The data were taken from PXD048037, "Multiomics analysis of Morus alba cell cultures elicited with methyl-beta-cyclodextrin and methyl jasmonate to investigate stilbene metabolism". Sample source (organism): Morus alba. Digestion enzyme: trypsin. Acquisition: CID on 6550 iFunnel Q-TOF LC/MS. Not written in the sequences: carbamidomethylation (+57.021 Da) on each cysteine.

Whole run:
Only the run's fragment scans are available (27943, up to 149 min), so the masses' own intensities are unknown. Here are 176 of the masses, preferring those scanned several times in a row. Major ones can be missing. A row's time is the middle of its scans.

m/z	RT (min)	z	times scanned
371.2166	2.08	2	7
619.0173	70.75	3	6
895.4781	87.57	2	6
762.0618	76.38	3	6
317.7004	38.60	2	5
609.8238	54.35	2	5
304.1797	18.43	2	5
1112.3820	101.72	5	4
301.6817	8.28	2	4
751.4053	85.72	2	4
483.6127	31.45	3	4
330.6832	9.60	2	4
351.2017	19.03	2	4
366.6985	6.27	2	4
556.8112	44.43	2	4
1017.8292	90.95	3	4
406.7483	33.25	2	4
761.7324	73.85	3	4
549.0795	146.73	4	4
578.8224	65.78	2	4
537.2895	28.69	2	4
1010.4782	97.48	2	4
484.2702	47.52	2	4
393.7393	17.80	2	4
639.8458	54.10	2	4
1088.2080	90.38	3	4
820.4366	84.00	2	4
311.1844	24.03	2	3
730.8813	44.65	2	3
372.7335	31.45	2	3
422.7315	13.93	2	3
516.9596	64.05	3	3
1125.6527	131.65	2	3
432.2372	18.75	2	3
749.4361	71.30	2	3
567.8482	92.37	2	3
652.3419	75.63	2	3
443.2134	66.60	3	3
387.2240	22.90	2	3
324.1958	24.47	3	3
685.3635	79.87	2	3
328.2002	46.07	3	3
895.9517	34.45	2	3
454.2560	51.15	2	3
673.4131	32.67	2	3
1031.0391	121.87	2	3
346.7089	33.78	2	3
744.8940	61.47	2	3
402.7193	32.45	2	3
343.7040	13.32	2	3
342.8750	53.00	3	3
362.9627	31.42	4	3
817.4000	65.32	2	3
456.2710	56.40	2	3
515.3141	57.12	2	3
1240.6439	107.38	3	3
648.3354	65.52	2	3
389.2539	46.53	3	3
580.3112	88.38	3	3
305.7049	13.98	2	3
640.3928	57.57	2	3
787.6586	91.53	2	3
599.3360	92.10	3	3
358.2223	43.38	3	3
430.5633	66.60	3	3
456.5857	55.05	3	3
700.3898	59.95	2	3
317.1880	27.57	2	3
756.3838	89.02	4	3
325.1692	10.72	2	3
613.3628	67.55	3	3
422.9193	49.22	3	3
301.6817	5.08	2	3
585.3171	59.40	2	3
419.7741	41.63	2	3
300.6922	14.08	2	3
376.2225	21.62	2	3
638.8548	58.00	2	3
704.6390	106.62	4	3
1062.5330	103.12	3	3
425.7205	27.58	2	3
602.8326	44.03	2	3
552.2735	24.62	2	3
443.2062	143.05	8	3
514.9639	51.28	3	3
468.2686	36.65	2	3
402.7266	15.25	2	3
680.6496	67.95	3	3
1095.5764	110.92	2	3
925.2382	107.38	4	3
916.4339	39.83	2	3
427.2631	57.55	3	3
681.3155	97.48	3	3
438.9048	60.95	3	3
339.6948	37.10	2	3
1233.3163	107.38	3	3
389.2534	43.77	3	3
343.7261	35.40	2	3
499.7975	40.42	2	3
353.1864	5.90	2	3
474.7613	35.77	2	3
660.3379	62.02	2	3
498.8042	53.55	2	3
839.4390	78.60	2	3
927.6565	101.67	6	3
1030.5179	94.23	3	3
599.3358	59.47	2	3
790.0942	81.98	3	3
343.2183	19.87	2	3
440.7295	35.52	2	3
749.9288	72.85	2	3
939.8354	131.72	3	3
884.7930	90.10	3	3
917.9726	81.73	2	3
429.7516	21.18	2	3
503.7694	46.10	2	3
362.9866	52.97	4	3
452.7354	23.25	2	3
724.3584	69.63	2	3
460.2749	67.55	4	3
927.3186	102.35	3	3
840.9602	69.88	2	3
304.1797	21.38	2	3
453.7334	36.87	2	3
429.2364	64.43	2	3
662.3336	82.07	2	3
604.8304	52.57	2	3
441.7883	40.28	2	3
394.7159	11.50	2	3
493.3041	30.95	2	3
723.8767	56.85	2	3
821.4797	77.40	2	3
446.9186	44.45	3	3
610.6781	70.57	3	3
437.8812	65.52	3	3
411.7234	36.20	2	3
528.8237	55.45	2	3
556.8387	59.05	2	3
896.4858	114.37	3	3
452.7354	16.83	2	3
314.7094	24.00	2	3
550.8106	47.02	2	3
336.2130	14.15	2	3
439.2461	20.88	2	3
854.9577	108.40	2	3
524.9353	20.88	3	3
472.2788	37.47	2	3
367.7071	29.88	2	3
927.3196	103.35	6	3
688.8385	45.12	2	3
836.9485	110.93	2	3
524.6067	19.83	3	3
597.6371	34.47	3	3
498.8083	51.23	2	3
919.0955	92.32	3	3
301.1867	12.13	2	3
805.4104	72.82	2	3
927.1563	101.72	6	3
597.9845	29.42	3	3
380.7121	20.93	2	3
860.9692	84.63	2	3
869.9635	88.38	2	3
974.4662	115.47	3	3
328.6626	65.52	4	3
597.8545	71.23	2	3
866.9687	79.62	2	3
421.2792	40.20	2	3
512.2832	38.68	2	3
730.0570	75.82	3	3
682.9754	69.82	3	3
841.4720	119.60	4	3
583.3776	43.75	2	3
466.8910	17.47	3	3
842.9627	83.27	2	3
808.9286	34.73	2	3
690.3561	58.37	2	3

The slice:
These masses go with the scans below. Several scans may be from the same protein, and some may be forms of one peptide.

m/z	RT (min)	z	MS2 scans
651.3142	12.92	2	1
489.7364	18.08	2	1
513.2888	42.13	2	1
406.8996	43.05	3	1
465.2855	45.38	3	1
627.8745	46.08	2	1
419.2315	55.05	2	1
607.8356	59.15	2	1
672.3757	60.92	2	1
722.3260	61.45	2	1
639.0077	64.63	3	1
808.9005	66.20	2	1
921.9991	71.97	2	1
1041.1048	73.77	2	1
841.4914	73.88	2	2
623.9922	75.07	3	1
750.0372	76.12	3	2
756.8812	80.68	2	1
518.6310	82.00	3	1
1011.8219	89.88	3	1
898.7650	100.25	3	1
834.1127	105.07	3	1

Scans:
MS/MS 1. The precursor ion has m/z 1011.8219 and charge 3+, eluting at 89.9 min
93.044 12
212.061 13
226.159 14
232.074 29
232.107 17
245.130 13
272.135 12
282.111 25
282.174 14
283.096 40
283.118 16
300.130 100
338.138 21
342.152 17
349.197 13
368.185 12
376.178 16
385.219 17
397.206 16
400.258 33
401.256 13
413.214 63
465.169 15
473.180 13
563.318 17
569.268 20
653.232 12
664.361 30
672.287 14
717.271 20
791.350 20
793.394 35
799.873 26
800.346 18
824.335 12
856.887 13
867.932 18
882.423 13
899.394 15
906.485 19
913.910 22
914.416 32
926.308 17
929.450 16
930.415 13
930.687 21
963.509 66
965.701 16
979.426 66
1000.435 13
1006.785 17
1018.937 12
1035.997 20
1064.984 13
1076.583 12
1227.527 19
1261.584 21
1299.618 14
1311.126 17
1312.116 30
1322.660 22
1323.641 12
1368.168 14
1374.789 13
Assignments: 245.130 is ML internal, 272.135 is a3, 300.130 is b3, 342.152 is GHF internal, 385.219 is a4, 397.206 is y7²⁺, 400.258 is y4, 413.214 is b4, 563.318 is y5, 664.361 is y6, 791.350 is b14-NH3²⁺, 793.394 is y7, 882.423 is b8-NH3, 906.485 is y8, 913.910 is b16²⁺, 914.416 is b16²⁺ M+1, 963.509 is y9, 979.426 is b17²⁺, 1076.583 is y10, 1261.584 is y22²⁺, 1311.126 is y23²⁺, 1322.660 is y12
ID: NNAIVCNIGHFDNEIDMLGLETYPGVK
Confidence in the match: highly likely, 90%

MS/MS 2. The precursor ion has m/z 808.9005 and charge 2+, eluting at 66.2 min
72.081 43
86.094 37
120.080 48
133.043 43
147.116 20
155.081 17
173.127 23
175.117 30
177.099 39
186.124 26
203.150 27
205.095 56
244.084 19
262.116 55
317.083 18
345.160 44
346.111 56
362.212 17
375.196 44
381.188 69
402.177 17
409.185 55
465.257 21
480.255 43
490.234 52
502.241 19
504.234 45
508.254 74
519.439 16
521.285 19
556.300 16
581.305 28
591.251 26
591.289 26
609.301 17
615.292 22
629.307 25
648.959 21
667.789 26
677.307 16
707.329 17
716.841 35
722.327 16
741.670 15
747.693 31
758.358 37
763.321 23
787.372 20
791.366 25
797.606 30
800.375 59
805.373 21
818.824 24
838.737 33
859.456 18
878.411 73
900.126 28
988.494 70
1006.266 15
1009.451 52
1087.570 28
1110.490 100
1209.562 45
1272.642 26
Assignments: 72.081 is immonium V, 86.094 is immonium L/I, 133.043 is immonium C(cam), 175.117 is y1, 345.160 is b3, 375.196 is y3, 402.177 is b4, 504.234 is y4, 629.307 is b6, 716.841 is y12²⁺, 758.358 is b7, 800.375 is precursor-NH3²⁺, 859.456 is y7, 988.494 is y8, 1087.570 is y9, 1272.642 is y11
ID: IACGQVEELIEEAR
Confidence in the match: almost certain, 99%

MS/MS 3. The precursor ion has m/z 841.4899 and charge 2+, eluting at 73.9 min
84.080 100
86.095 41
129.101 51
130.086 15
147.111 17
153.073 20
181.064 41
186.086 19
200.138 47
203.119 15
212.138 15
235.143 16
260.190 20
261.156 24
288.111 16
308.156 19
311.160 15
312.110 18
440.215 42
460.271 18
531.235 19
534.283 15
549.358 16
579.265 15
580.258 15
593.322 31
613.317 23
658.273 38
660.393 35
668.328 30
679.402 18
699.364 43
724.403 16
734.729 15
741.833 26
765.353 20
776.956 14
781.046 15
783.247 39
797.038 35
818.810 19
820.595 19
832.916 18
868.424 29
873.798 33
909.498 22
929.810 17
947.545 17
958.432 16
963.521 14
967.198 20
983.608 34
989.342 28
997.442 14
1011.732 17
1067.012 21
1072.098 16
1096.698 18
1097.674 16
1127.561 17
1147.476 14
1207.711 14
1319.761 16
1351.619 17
Assignments: 84.080 is immonium K-NH3, 86.095 is immonium L/I, 129.101 is y1-H2O, 130.086 is y1-NH3, 147.111 is y1, 200.138 is b2, 260.190 is y2, 440.215 is b4-NH3, 460.271 is y4, 660.393 is y6, 699.364 is b6, 909.498 is b8, 983.608 is y9, 1096.698 is y10, 1207.711 is y11-H2O
ID: KAEQELPLILSAELK
Confidence in the match: almost certain, 99%

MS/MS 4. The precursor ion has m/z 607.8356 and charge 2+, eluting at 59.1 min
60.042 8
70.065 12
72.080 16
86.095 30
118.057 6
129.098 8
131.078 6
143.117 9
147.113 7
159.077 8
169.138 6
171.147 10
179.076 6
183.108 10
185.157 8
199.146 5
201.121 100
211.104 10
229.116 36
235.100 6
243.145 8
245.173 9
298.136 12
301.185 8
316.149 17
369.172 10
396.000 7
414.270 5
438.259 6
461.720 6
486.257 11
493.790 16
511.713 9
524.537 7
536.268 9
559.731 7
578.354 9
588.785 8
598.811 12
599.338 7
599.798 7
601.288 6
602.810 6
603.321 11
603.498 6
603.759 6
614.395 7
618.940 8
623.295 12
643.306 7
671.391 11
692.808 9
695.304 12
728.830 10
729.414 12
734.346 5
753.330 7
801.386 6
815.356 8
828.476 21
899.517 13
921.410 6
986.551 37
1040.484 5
Assignments: none
ID: none found

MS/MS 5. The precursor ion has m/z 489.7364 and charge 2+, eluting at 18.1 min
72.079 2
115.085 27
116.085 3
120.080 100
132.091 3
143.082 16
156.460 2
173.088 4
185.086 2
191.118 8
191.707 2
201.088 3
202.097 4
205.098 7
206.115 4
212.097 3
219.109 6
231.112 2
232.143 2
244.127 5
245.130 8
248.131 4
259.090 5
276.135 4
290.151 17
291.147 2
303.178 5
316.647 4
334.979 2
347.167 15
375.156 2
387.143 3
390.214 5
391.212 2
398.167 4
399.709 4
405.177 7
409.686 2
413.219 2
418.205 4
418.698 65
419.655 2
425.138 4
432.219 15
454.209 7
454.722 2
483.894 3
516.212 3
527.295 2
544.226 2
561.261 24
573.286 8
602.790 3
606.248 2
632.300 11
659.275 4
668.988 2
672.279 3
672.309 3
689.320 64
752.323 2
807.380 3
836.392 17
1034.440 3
Assignments: 115.085 is a2, 120.080 is immonium F, 143.082 is b2, 201.088 is AE internal, 205.098 is FG internal, 232.143 is y2, 259.090 is EE internal, 276.135 is AFG internal, 290.151 is b3, 303.178 is y3, 347.167 is b4, 390.214 is a5, 405.177 is FGAE internal, 409.686 is y8-H2O²⁺, 418.205 is b5, 418.698 is y8²⁺, 432.219 is y4, 454.209 is y9²⁺, 544.226 is y5-NH3, 561.261 is y5, 632.300 is y6, 689.320 is y7, 836.392 is y8
ID: AAFGAEEAGR
Confidence in the match: almost certain, 99%

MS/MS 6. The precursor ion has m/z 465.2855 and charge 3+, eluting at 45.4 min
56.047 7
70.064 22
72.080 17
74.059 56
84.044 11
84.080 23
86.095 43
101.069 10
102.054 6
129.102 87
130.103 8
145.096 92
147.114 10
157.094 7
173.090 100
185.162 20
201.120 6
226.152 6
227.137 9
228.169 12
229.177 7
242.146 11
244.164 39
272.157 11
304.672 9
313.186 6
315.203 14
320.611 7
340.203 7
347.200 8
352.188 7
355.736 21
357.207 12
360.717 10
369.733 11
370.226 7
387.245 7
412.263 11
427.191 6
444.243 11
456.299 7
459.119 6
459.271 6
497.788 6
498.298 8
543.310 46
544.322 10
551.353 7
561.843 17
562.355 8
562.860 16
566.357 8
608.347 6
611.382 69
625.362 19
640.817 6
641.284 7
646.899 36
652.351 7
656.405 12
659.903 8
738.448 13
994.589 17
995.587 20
Assignments: 70.064 is immonium P, 72.080 is immonium V, 74.059 is y1²⁺, 84.044 is immonium E-H2O, 84.080 is immonium K-NH3, 86.095 is immonium L/I, 101.069 is immonium Q, 102.054 is immonium E, 129.102 is y1-H2O, 145.096 is a2, 147.114 is y1, 173.090 is b2, 226.152 is y2-H2O, 227.137 is y2-NH3, 228.169 is VK internal, 244.164 is y2, 272.157 is b3, 304.672 is b6-NH3²⁺, 313.186 is b6²⁺, 315.203 is y3, 360.717 is b7-H2O²⁺, 369.733 is b7²⁺, 444.243 is y4, 543.310 is y5, 551.353 is PQLLV internal, 561.843 is y10²⁺, 608.347 is b6-NH3, 611.382 is y11²⁺, 625.362 is b6, 646.899 is y12²⁺, 656.405 is y6, 738.448 is b7, 994.589 is y9, 995.587 is y9 M+1
ID: TAVKPQLLVEAPK
Confidence in the match: almost certain, 99%

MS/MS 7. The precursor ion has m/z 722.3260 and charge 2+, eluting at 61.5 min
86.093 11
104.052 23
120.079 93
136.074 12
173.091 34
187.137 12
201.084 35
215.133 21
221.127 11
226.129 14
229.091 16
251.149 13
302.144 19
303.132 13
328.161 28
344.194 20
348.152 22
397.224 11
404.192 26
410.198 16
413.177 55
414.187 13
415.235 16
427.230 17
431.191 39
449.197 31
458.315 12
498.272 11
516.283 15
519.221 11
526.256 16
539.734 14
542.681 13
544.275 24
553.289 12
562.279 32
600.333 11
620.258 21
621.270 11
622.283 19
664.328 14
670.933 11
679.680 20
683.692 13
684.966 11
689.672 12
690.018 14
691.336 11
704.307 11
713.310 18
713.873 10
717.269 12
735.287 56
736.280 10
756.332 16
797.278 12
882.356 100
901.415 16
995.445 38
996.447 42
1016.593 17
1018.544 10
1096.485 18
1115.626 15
Assignments: 120.079 is immonium F, 173.091 is a2, 201.084 is b2, 348.152 is b3, 404.192 is y4, 431.191 is b4-H2O, 449.197 is b4, 519.221 is y5, 539.734 is y10-H2O²⁺, 544.275 is b5-H2O, 562.279 is b5, 620.258 is y6, 622.283 is y11²⁺, 691.336 is b6-H2O, 713.310 is precursor-H2O²⁺, 717.269 is y7-H2O, 735.287 is y7, 882.356 is y8, 995.445 is y9, 996.447 is y9 M+1, 1096.485 is y10
ID: EAFTLFDTDGDGR
Confidence in the match: almost certain, 99%

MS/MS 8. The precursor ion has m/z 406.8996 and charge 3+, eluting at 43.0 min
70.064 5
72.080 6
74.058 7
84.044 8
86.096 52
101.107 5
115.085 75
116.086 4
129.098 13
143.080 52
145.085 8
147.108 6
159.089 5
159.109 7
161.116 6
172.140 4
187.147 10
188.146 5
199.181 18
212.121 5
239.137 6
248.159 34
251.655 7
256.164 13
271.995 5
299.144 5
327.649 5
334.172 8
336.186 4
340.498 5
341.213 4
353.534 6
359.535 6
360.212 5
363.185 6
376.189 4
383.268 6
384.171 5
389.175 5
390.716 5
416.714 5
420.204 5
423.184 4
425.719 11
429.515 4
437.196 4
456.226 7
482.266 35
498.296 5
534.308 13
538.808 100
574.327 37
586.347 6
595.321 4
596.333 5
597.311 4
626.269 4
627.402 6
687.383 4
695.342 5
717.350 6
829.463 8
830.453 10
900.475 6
Assignments: 70.064 is immonium P, 86.096 is immonium L/I, 101.107 is immonium K, 115.085 is a2, 143.080 is b2, 248.159 is y2, 256.164 is b3, 299.144 is y5²⁺, 363.185 is y3, 416.714 is y7-H2O²⁺, 425.719 is y7²⁺, 482.266 is y8²⁺, 538.808 is y9²⁺, 574.327 is y10²⁺
ID: AALLRPFSDTK
Confidence in the match: almost certain, 99%

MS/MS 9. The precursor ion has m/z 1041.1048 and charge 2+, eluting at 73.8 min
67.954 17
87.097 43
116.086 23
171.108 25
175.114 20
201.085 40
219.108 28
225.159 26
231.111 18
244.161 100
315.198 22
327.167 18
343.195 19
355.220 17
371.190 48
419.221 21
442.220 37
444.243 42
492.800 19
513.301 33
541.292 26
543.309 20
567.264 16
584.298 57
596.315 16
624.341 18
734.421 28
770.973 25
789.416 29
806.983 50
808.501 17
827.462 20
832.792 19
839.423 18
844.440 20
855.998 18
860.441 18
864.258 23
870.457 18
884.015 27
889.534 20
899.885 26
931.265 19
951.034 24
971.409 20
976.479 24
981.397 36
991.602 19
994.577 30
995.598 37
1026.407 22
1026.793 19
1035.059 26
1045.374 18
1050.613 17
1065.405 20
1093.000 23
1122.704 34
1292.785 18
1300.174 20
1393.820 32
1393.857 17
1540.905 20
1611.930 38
Compared with scan 6, the neutral mass is about 687.36 Da heavier. Shared peaks include that scan's y2, y3, y4, y5 and y9. Moved by the same mass: scan 6's b2 to 860.441 (b9 here).
Assignments: 244.161 is y2, 315.198 is y3, 343.195 is a4, 371.190 is b4, 444.243 is y4, 513.301 is a6, 541.292 is b6, 543.309 is y5, 770.973 is y14²⁺, 789.416 is b8, 855.998 is y16²⁺, 860.441 is b9, 884.015 is b17²⁺, 994.577 is y9, 1122.704 is y10, 1292.785 is y12, 1393.857 is y13, 1540.905 is y14, 1611.930 is y15
ID: VAEAVAFTAVKPQLLVEAPK
Confidence in the match: almost certain, 99%

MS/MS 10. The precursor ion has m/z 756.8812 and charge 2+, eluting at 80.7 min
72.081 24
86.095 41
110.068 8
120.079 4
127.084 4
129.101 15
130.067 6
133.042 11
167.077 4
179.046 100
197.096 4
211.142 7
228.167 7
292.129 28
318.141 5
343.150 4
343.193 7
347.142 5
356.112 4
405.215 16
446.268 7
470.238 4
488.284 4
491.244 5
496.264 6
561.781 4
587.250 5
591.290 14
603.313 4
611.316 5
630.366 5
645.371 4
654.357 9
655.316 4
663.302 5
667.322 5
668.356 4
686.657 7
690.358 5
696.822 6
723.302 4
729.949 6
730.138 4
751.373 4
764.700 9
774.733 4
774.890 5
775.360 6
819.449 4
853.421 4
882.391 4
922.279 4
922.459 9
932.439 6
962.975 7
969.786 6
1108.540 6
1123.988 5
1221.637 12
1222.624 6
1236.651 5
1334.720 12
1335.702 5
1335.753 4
Assignments: 72.081 is immonium V, 86.095 is immonium L/I, 133.042 is immonium C(cam), 179.046 is y1, 211.142 is b2-NH3, 228.167 is b2, 292.129 is y2, 318.141 is PYG internal, 343.193 is b3, 405.215 is y3, 591.290 is y4, 603.313 is b5, 611.316 is b10²⁺, 690.358 is y5, 853.421 is y6, 922.459 is b8, 1108.540 is b9, 1221.637 is b10, 1334.720 is b11
ID: VKDPYGYVWLIC
Confidence in the match: almost certain, 99%

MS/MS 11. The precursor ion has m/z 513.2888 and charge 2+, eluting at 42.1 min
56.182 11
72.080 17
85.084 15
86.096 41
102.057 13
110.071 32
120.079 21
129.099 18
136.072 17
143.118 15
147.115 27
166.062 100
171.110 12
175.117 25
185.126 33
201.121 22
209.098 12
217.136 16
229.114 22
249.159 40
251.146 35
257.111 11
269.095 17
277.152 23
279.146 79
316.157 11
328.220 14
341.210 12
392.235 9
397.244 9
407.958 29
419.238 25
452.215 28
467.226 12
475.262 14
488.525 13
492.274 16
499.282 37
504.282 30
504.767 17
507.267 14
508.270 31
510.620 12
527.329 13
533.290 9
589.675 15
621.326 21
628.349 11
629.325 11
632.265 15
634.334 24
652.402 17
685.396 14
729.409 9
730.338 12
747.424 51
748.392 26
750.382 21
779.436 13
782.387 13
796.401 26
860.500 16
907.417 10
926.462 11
Assignments: 86.096 is immonium L/I, 110.071 is immonium H, 147.115 is y1, 166.062 is b1, 251.146 is a2, 279.146 is b2, 392.235 is b3, 475.262 is b4-H2O, 504.282 is precursor-H2O²⁺, 504.767 is precursor-NH3²⁺, 533.290 is y5, 634.334 is y6, 729.409 is y7-H2O, 747.424 is y7, 860.500 is y8
ID: [Formyl]-HILTSIGEK
Confidence in the match: highly likely, 90%

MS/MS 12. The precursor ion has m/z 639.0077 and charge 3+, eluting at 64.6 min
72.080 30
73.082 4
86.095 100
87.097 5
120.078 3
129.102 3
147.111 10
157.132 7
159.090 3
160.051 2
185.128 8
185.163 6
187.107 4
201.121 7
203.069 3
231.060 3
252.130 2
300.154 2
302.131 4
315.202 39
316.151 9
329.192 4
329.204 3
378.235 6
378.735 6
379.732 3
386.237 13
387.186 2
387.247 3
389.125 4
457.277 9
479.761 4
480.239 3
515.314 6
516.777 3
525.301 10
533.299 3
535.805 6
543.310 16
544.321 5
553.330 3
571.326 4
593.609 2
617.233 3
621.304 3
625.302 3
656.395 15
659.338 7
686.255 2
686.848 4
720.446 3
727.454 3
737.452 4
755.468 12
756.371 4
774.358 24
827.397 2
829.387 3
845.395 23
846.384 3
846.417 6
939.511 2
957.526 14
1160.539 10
Assignments: none
ID: no confident match

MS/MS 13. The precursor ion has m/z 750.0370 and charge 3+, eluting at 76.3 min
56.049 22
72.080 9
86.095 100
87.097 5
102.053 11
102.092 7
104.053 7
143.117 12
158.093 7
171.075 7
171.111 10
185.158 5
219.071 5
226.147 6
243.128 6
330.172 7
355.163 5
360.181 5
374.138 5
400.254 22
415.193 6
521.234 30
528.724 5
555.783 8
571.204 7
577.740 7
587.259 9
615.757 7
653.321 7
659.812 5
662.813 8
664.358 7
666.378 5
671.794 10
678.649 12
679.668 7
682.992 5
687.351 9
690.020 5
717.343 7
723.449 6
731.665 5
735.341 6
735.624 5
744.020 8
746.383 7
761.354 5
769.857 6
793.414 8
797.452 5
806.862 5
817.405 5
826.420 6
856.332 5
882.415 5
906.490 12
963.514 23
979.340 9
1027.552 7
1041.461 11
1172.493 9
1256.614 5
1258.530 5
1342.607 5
Against scan 1, the neutral mass is about 785.35 Da lighter. Shared peaks include scan 1's y4, y6, y8 and y9. Shifted by that mass, divided by the ion's charge: scan 1's b16²⁺ to 521.234 (b9²⁺ here).
Assignments: 72.080 is immonium V, 86.095 is immonium L/I, 87.097 is immonium L/I M+1, 102.053 is immonium E, 104.053 is immonium M, 143.117 is a2, 171.111 is b2, 400.254 is y4, 521.234 is b9²⁺, 653.321 is y12-NH3²⁺, 664.358 is y6, 793.414 is y7, 906.490 is y8, 963.514 is y9, 1041.461 is b9, 1172.493 is b10, 1342.607 is b12
ID: IGHFDNEIDMLGLETYPGVK
Confidence in the match: highly likely, 90%

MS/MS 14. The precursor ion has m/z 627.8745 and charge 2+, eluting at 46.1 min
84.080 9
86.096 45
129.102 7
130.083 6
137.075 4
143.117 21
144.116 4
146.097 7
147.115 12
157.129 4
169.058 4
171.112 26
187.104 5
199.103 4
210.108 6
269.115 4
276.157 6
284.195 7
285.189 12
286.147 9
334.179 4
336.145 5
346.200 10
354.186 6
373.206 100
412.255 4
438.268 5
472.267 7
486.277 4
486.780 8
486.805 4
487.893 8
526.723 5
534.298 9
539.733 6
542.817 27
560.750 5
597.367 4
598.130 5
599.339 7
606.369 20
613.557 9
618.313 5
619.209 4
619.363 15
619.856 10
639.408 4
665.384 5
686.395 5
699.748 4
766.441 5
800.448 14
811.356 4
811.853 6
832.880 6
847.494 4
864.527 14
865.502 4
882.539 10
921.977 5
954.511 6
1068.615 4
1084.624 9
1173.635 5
Assignments: 84.080 is immonium K-NH3, 86.096 is immonium L/I, 129.102 is y1-H2O, 130.083 is y1-NH3, 143.117 is a2, 147.115 is y1, 171.112 is b2, 276.157 is y2, 284.195 is b3, 285.189 is IK[Carbamyl] internal, 286.147 is K[Carbamyl]N internal, 373.206 is y3, 438.268 is b4-NH3, 472.267 is y4, 486.277 is y8²⁺, 534.298 is y9-NH3²⁺, 542.817 is y9²⁺, 619.363 is precursor-NH3²⁺, 665.384 is b6-NH3, 686.395 is y6, 766.441 is b7-NH3, 800.448 is y7, 864.527 is b8-H2O, 865.502 is b8-NH3, 882.539 is b8, 954.511 is y8-NH3, 1084.624 is y9
ID: AVIK[Carbamyl]NLTVPEK
Confidence in the match: highly likely, 90%

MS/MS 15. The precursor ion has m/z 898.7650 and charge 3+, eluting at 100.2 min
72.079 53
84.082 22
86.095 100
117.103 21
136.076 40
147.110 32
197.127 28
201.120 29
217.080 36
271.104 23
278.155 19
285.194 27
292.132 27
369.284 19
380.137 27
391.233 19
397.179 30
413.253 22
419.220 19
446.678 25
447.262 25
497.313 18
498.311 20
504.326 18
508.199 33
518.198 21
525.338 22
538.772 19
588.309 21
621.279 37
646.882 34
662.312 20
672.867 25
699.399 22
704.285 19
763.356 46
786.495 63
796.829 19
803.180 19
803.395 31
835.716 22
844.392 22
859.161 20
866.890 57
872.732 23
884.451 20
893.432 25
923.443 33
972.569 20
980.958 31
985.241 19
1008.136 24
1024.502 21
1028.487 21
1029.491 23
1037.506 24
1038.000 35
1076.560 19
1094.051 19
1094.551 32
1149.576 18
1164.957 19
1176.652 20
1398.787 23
Assignments: 72.079 is immonium V, 86.095 is immonium L/I, 136.076 is immonium Y, 147.110 is y1, 217.080 is b2, 380.137 is b3, 419.220 is y4, 508.199 is b4, 538.772 is y10²⁺, 588.309 is y11²⁺, 621.279 is b5, 662.312 is y6, 763.356 is y7, 866.890 is y16²⁺, 923.443 is y17²⁺, 980.958 is y18²⁺, 1028.487 is y19-H2O²⁺, 1037.506 is y19²⁺, 1038.000 is y19²⁺ M+1, 1076.560 is y10, 1094.051 is y20²⁺, 1094.551 is y20²⁺ M+1, 1149.576 is y21-NH3²⁺
ID: TDYQLIDISEDGFVSLLTENGNTK, carrying a sodium ion in place of a proton (+21.982 Da) at an undetermined site
Confidence in the match: highly likely, 90%

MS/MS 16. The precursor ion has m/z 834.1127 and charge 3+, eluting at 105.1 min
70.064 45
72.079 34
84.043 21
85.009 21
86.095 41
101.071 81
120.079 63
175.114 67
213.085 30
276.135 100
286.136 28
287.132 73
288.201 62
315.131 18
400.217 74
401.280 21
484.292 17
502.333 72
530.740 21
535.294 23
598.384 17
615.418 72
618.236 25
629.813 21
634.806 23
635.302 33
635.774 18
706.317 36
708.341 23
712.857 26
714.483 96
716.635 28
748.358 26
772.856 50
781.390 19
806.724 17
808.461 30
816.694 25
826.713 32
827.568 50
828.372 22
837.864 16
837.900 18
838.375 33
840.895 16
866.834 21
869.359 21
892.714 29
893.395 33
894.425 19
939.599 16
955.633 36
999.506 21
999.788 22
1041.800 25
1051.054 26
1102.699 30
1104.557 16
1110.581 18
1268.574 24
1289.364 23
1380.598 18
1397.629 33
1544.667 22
Assignments: 70.064 is immonium P, 72.079 is immonium V, 84.043 is immonium E-H2O, 86.095 is immonium L/I, 101.071 is immonium Q, 120.079 is immonium F, 288.201 is y2, 401.280 is y3, 502.333 is y4, 598.384 is y5-NH3, 615.418 is y5, 634.806 is b13²⁺, 635.302 is b13²⁺ M+1, 714.483 is y6, 772.856 is b15²⁺, 827.568 is y7, 828.372 is b16-NH3²⁺, 955.633 is y8, 999.506 is b19²⁺, 1102.699 is y9, 1380.598 is b14-NH3, 1397.629 is b14
ID: TGKLPDPASTDNAEFQIVLTIIR selected as M+1
Confidence in the match: about even, 60%
Alternatives: TGKLPDPASTDN[Deamidated]AEFQIVLTIIR [less likely, 25%]; another sequence or form [less likely, 15%]

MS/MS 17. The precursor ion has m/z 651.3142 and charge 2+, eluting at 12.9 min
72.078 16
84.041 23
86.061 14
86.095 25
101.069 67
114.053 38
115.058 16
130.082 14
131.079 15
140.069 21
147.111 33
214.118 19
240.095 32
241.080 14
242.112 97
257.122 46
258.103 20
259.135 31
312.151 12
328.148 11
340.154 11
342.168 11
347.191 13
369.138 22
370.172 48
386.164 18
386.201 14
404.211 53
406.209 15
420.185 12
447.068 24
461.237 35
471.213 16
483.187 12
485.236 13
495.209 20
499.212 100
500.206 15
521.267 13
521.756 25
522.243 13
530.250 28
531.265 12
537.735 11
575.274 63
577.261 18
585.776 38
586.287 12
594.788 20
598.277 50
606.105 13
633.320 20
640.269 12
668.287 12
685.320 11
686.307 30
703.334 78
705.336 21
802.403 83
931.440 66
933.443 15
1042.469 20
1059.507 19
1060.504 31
Assignments: 72.078 is immonium V, 101.069 is immonium Q, 147.111 is y1, 347.191 is y3, 386.164 is QQE internal, 386.201 is y4-H2O, 404.211 is y4, 461.237 is y5, 471.213 is EVQN internal, 483.187 is b4-NH3, 500.206 is b4, 530.250 is y10²⁺, 575.274 is y6, 585.776 is y11-NH3²⁺, 685.320 is y7-H2O, 686.307 is y7-NH3, 703.334 is y7, 802.403 is y8, 931.440 is y9, 1042.469 is y10-NH3, 1059.507 is y10
ID: [Carbamyl]-AQQEVQNGGAEK
Confidence in the match: highly likely, 85%
Alternatives: another sequence or form [less likely, 15%]

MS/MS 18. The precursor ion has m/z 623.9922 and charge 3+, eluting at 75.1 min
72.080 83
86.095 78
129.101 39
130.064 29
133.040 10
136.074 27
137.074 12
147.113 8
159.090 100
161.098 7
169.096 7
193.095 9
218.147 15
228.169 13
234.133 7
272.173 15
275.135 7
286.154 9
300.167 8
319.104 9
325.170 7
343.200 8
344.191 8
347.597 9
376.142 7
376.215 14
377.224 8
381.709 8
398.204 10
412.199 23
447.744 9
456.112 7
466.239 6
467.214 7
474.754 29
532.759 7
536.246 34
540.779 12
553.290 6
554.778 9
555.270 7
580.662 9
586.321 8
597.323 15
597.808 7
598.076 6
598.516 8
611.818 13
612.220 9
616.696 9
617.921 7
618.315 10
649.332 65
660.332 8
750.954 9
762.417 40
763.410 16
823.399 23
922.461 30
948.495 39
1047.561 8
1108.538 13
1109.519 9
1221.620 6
Compared with scan 10, the neutral mass is about 357.21 Da heavier. The peaks in common include that scan's b2, b3, b8, b9 and b10. Shifted by that mass: scan 10's y1 to 536.246 (y5 here), y2 to 649.332 (y6 here), y3 to 762.417 (y7 here), y4 to 948.495 (y8 here), y5 to 1047.561 (y9 here).
Assignments: 72.080 is immonium V, 86.095 is immonium L/I, 129.101 is y1-H2O, 136.074 is immonium Y, 147.113 is y1, 159.090 is immonium W, 218.147 is y2, 228.169 is b2, 272.173 is WL-CO internal, 286.154 is VW internal, 300.167 is WL internal, 319.104 is CSA internal, 325.170 is y6²⁺, 343.200 is b3, 376.215 is y4, 381.709 is y7²⁺, 412.199 is b7²⁺, 466.239 is y8-NH3²⁺, 474.754 is y8²⁺, 536.246 is y5, 554.778 is b9²⁺, 618.315 is precursor-NH3³⁺, 649.332 is y6, 660.332 is b6, 762.417 is y7, 823.399 is b7, 922.461 is b8, 948.495 is y8, 1047.561 is y9, 1108.538 is b9, 1221.620 is b10
ID: VKDPYGYVWLICSAAK
Confidence in the match: almost certain, 99%

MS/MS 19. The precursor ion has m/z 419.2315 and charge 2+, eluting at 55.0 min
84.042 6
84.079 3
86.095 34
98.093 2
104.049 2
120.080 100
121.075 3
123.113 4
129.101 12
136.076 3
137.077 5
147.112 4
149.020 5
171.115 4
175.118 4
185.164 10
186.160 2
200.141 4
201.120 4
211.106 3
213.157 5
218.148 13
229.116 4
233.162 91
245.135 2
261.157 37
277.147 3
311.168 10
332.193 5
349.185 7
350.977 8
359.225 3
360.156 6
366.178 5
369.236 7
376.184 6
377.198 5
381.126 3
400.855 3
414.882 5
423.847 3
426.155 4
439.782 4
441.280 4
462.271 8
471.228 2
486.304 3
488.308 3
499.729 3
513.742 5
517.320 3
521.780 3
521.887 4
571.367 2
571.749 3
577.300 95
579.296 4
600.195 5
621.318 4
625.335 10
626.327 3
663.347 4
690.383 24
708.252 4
Assignments: 84.079 is immonium K-NH3, 86.095 is immonium L/I, 120.080 is immonium F, 129.101 is y1-H2O, 147.112 is y1, 201.120 is y2-NH3, 218.148 is y2, 229.116 is LD internal, 233.162 is a2, 261.157 is b2, 349.185 is y3, 360.156 is DLM internal, 376.184 is b3, 462.271 is y4, 577.300 is y5, 690.383 is y6
ID: FLDLMAK
Confidence in the match: almost certain, 99%

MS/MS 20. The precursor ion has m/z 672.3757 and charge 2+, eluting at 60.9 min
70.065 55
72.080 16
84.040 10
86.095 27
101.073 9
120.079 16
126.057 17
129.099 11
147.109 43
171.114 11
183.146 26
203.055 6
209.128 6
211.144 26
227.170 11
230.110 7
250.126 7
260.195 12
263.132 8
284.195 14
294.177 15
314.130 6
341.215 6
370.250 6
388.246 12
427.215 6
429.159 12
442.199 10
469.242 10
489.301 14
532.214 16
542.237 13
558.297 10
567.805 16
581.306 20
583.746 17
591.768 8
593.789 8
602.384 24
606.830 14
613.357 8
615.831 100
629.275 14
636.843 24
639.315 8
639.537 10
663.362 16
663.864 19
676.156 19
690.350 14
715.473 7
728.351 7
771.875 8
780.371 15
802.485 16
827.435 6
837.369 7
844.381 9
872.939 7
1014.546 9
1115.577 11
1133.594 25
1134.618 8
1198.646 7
Assignments: 70.065 is immonium P, 86.095 is immonium L/I, 183.146 is a2, 211.144 is b2, 230.110 is TQ internal, 260.195 is y2, 284.195 is a3, 294.177 is b3-H2O, 427.215 is b4, 429.159 is PTDD internal, 489.301 is y4, 542.237 is b5, 558.297 is y10-H2O²⁺, 602.384 is y5, 606.830 is y11-H2O²⁺, 615.831 is y11²⁺, 629.275 is b6, 663.362 is precursor-H2O²⁺, 663.864 is precursor-NH3²⁺, 715.473 is y6, 802.485 is y7, 1014.546 is y9-H2O, 1115.577 is y10-H2O, 1133.594 is y10
ID: LPTDDSLLTQIK
Confidence in the match: almost certain, 99%

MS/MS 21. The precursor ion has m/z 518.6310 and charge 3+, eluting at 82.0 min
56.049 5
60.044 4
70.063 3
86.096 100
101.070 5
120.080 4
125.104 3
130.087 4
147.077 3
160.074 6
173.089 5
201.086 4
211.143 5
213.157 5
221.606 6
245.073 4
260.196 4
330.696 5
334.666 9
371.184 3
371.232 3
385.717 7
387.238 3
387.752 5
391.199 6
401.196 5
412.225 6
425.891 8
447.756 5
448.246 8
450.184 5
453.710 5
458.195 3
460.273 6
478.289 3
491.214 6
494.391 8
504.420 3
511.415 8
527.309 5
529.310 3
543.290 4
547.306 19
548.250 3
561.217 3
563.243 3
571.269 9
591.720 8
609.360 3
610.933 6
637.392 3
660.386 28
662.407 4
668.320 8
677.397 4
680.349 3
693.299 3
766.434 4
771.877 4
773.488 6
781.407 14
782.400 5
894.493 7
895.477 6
Compared with scan 3, the neutral mass is about 128.09 Da lighter. The peaks in common include scan 3's y2, y4 and y6. Shifted by that mass: scan 3's b6 to 571.269 (b5 here), b8 to 781.407 (b7 here).
Assignments: 60.044 is immonium S, 70.063 is immonium P, 86.096 is immonium L/I, 101.070 is immonium Q, 130.087 is y1-NH3, 173.089 is a2, 201.086 is b2, 211.143 is LP internal, 260.196 is y2, 330.696 is y6²⁺, 371.232 is y3-H2O, 387.238 is y7²⁺, 458.195 is b4, 460.273 is y4, 547.306 is y5, 571.269 is b5, 660.386 is y6, 668.320 is b6, 677.397 is y12²⁺, 773.488 is y7, 781.407 is b7, 894.493 is b8
ID: AEQELPLILSAELK
Confidence in the match: almost certain, 99%

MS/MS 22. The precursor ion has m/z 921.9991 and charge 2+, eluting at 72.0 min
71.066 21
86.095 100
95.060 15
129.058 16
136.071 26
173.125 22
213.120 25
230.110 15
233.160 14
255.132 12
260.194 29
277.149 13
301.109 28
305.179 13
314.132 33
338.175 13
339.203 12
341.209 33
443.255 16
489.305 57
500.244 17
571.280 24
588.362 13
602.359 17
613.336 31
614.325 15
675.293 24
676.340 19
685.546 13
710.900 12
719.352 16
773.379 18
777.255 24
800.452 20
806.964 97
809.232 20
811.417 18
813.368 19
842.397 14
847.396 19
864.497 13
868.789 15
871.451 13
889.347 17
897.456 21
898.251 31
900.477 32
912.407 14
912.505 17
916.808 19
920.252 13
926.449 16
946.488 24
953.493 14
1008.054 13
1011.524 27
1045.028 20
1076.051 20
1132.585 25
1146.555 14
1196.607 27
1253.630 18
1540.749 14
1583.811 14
Relative to scan 20, this peptide measures about 499.25 Da heavier. Recurring here: that scan's y2 and y4. Shifted by that mass: that scan's b4 to 926.449 (b8 here).
Assignments: 86.095 is immonium L/I, 260.194 is y2, 314.132 is PTD internal, 489.305 is y4, 500.244 is b4, 613.336 is b5, 719.352 is b13-H2O²⁺, 806.964 is y14²⁺, 811.417 is b7, 864.497 is y15²⁺, 926.449 is b8, 1583.811 is b14
ID: DDLRLPTDDSLLTQIK
Confidence in the match: almost certain, 98%

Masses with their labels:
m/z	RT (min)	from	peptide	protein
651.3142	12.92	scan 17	[Carbamyl]-AQQEVQNGGAEK	VOC domain-containing protein (W9RDZ4)
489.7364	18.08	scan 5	AAFGAEEAGR	VOC domain-containing protein (W9RDZ4)
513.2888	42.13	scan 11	[Formyl]-HILTSIGEK	Putative calcium-binding protein CML13 (W9RYP5)
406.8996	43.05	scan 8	AALLRPFSDTK	30S ribosomal protein S9 (W9QBL3)
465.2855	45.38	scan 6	TAVKPQLLVEAPK	VOC domain-containing protein (W9RDZ4)
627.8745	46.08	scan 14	AVIK[Carbamyl]NLTVPEK	Annexin (W9QYY2)
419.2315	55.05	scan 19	FLDLMAK	Putative calcium-binding protein CML13 (W9RYP5)
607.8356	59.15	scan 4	no label	-
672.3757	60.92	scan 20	LPTDDSLLTQIK	Eukaryotic translation initiation factor 5A (W9S2P4)
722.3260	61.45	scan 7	EAFTLFDTDGDGR	Putative calcium-binding protein CML13 (W9RYP5)
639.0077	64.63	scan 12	no label	-
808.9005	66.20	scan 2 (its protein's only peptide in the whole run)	IACGQVEELIEEAR	Putative NADH dehydrogenase [ubiquinone] 1 alpha subcomplex subunit 5 (W9RSG4) (rests on one peptide)
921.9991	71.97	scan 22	DDLRLPTDDSLLTQIK	Eukaryotic translation initiation factor 5A (W9S2P4)
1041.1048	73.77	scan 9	VAEAVAFTAVKPQLLVEAPK	VOC domain-containing protein (W9RDZ4)
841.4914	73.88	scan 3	KAEQELPLILSAELK	VOC domain-containing protein (W9RDZ4)
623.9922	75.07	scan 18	VKDPYGYVWLICSAAK	VOC domain-containing protein (W9RDZ4)
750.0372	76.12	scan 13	IGHFDNEIDMLGLETYPGVK	Adenosylhomocysteinase (W9R5W4)
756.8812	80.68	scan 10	VKDPYGYVWLIC	VOC domain-containing protein (W9RDZ4)
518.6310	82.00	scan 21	AEQELPLILSAELK	VOC domain-containing protein (W9RDZ4)
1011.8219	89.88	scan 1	NNAIVCNIGHFDNEIDMLGLETYPGVK	Adenosylhomocysteinase (W9R5W4)
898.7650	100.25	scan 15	TDYQLIDISEDGFVSLLTENGNTK plus a sodium ion in place of a proton (+21.982 Da), site not determined	Eukaryotic translation initiation factor 5A (W9S2P4)
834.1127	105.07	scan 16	TGKLPDPASTDNAEFQIVLTIIR selected as M+1 (modification uncertain)	Adenosylhomocysteinase (W9R5W4)

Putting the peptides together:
- Scans 1, 13 and 16: 3 peptides of Adenosylhomocysteinase (L484_026840, W9R5W4, Morus notabilis). These scans cover residues 160-182 and 341-367 of its 485 residues.
- Scans 3, 5, 6, 9, 10, 17, 18 and 21: 8 peptides of VOC domain-containing protein (L484_015849, W9RDZ4, Morus notabilis). These scans cover residues 2-33, 43-52, 59-73 and 142-157 of its 164 residues.
- Scans 7, 11 and 19: 3 peptides of Putative calcium-binding protein CML13 (L484_023229, W9RYP5, Morus notabilis). These scans cover residues 15-27, 67-73 and 106-114 of its 194 residues.
- Scans 15, 20 and 22: 3 peptides of Eukaryotic translation initiation factor 5A (L484_015229, W9S2P4, Morus notabilis). These scans cover residues 90-129 of its 160 residues.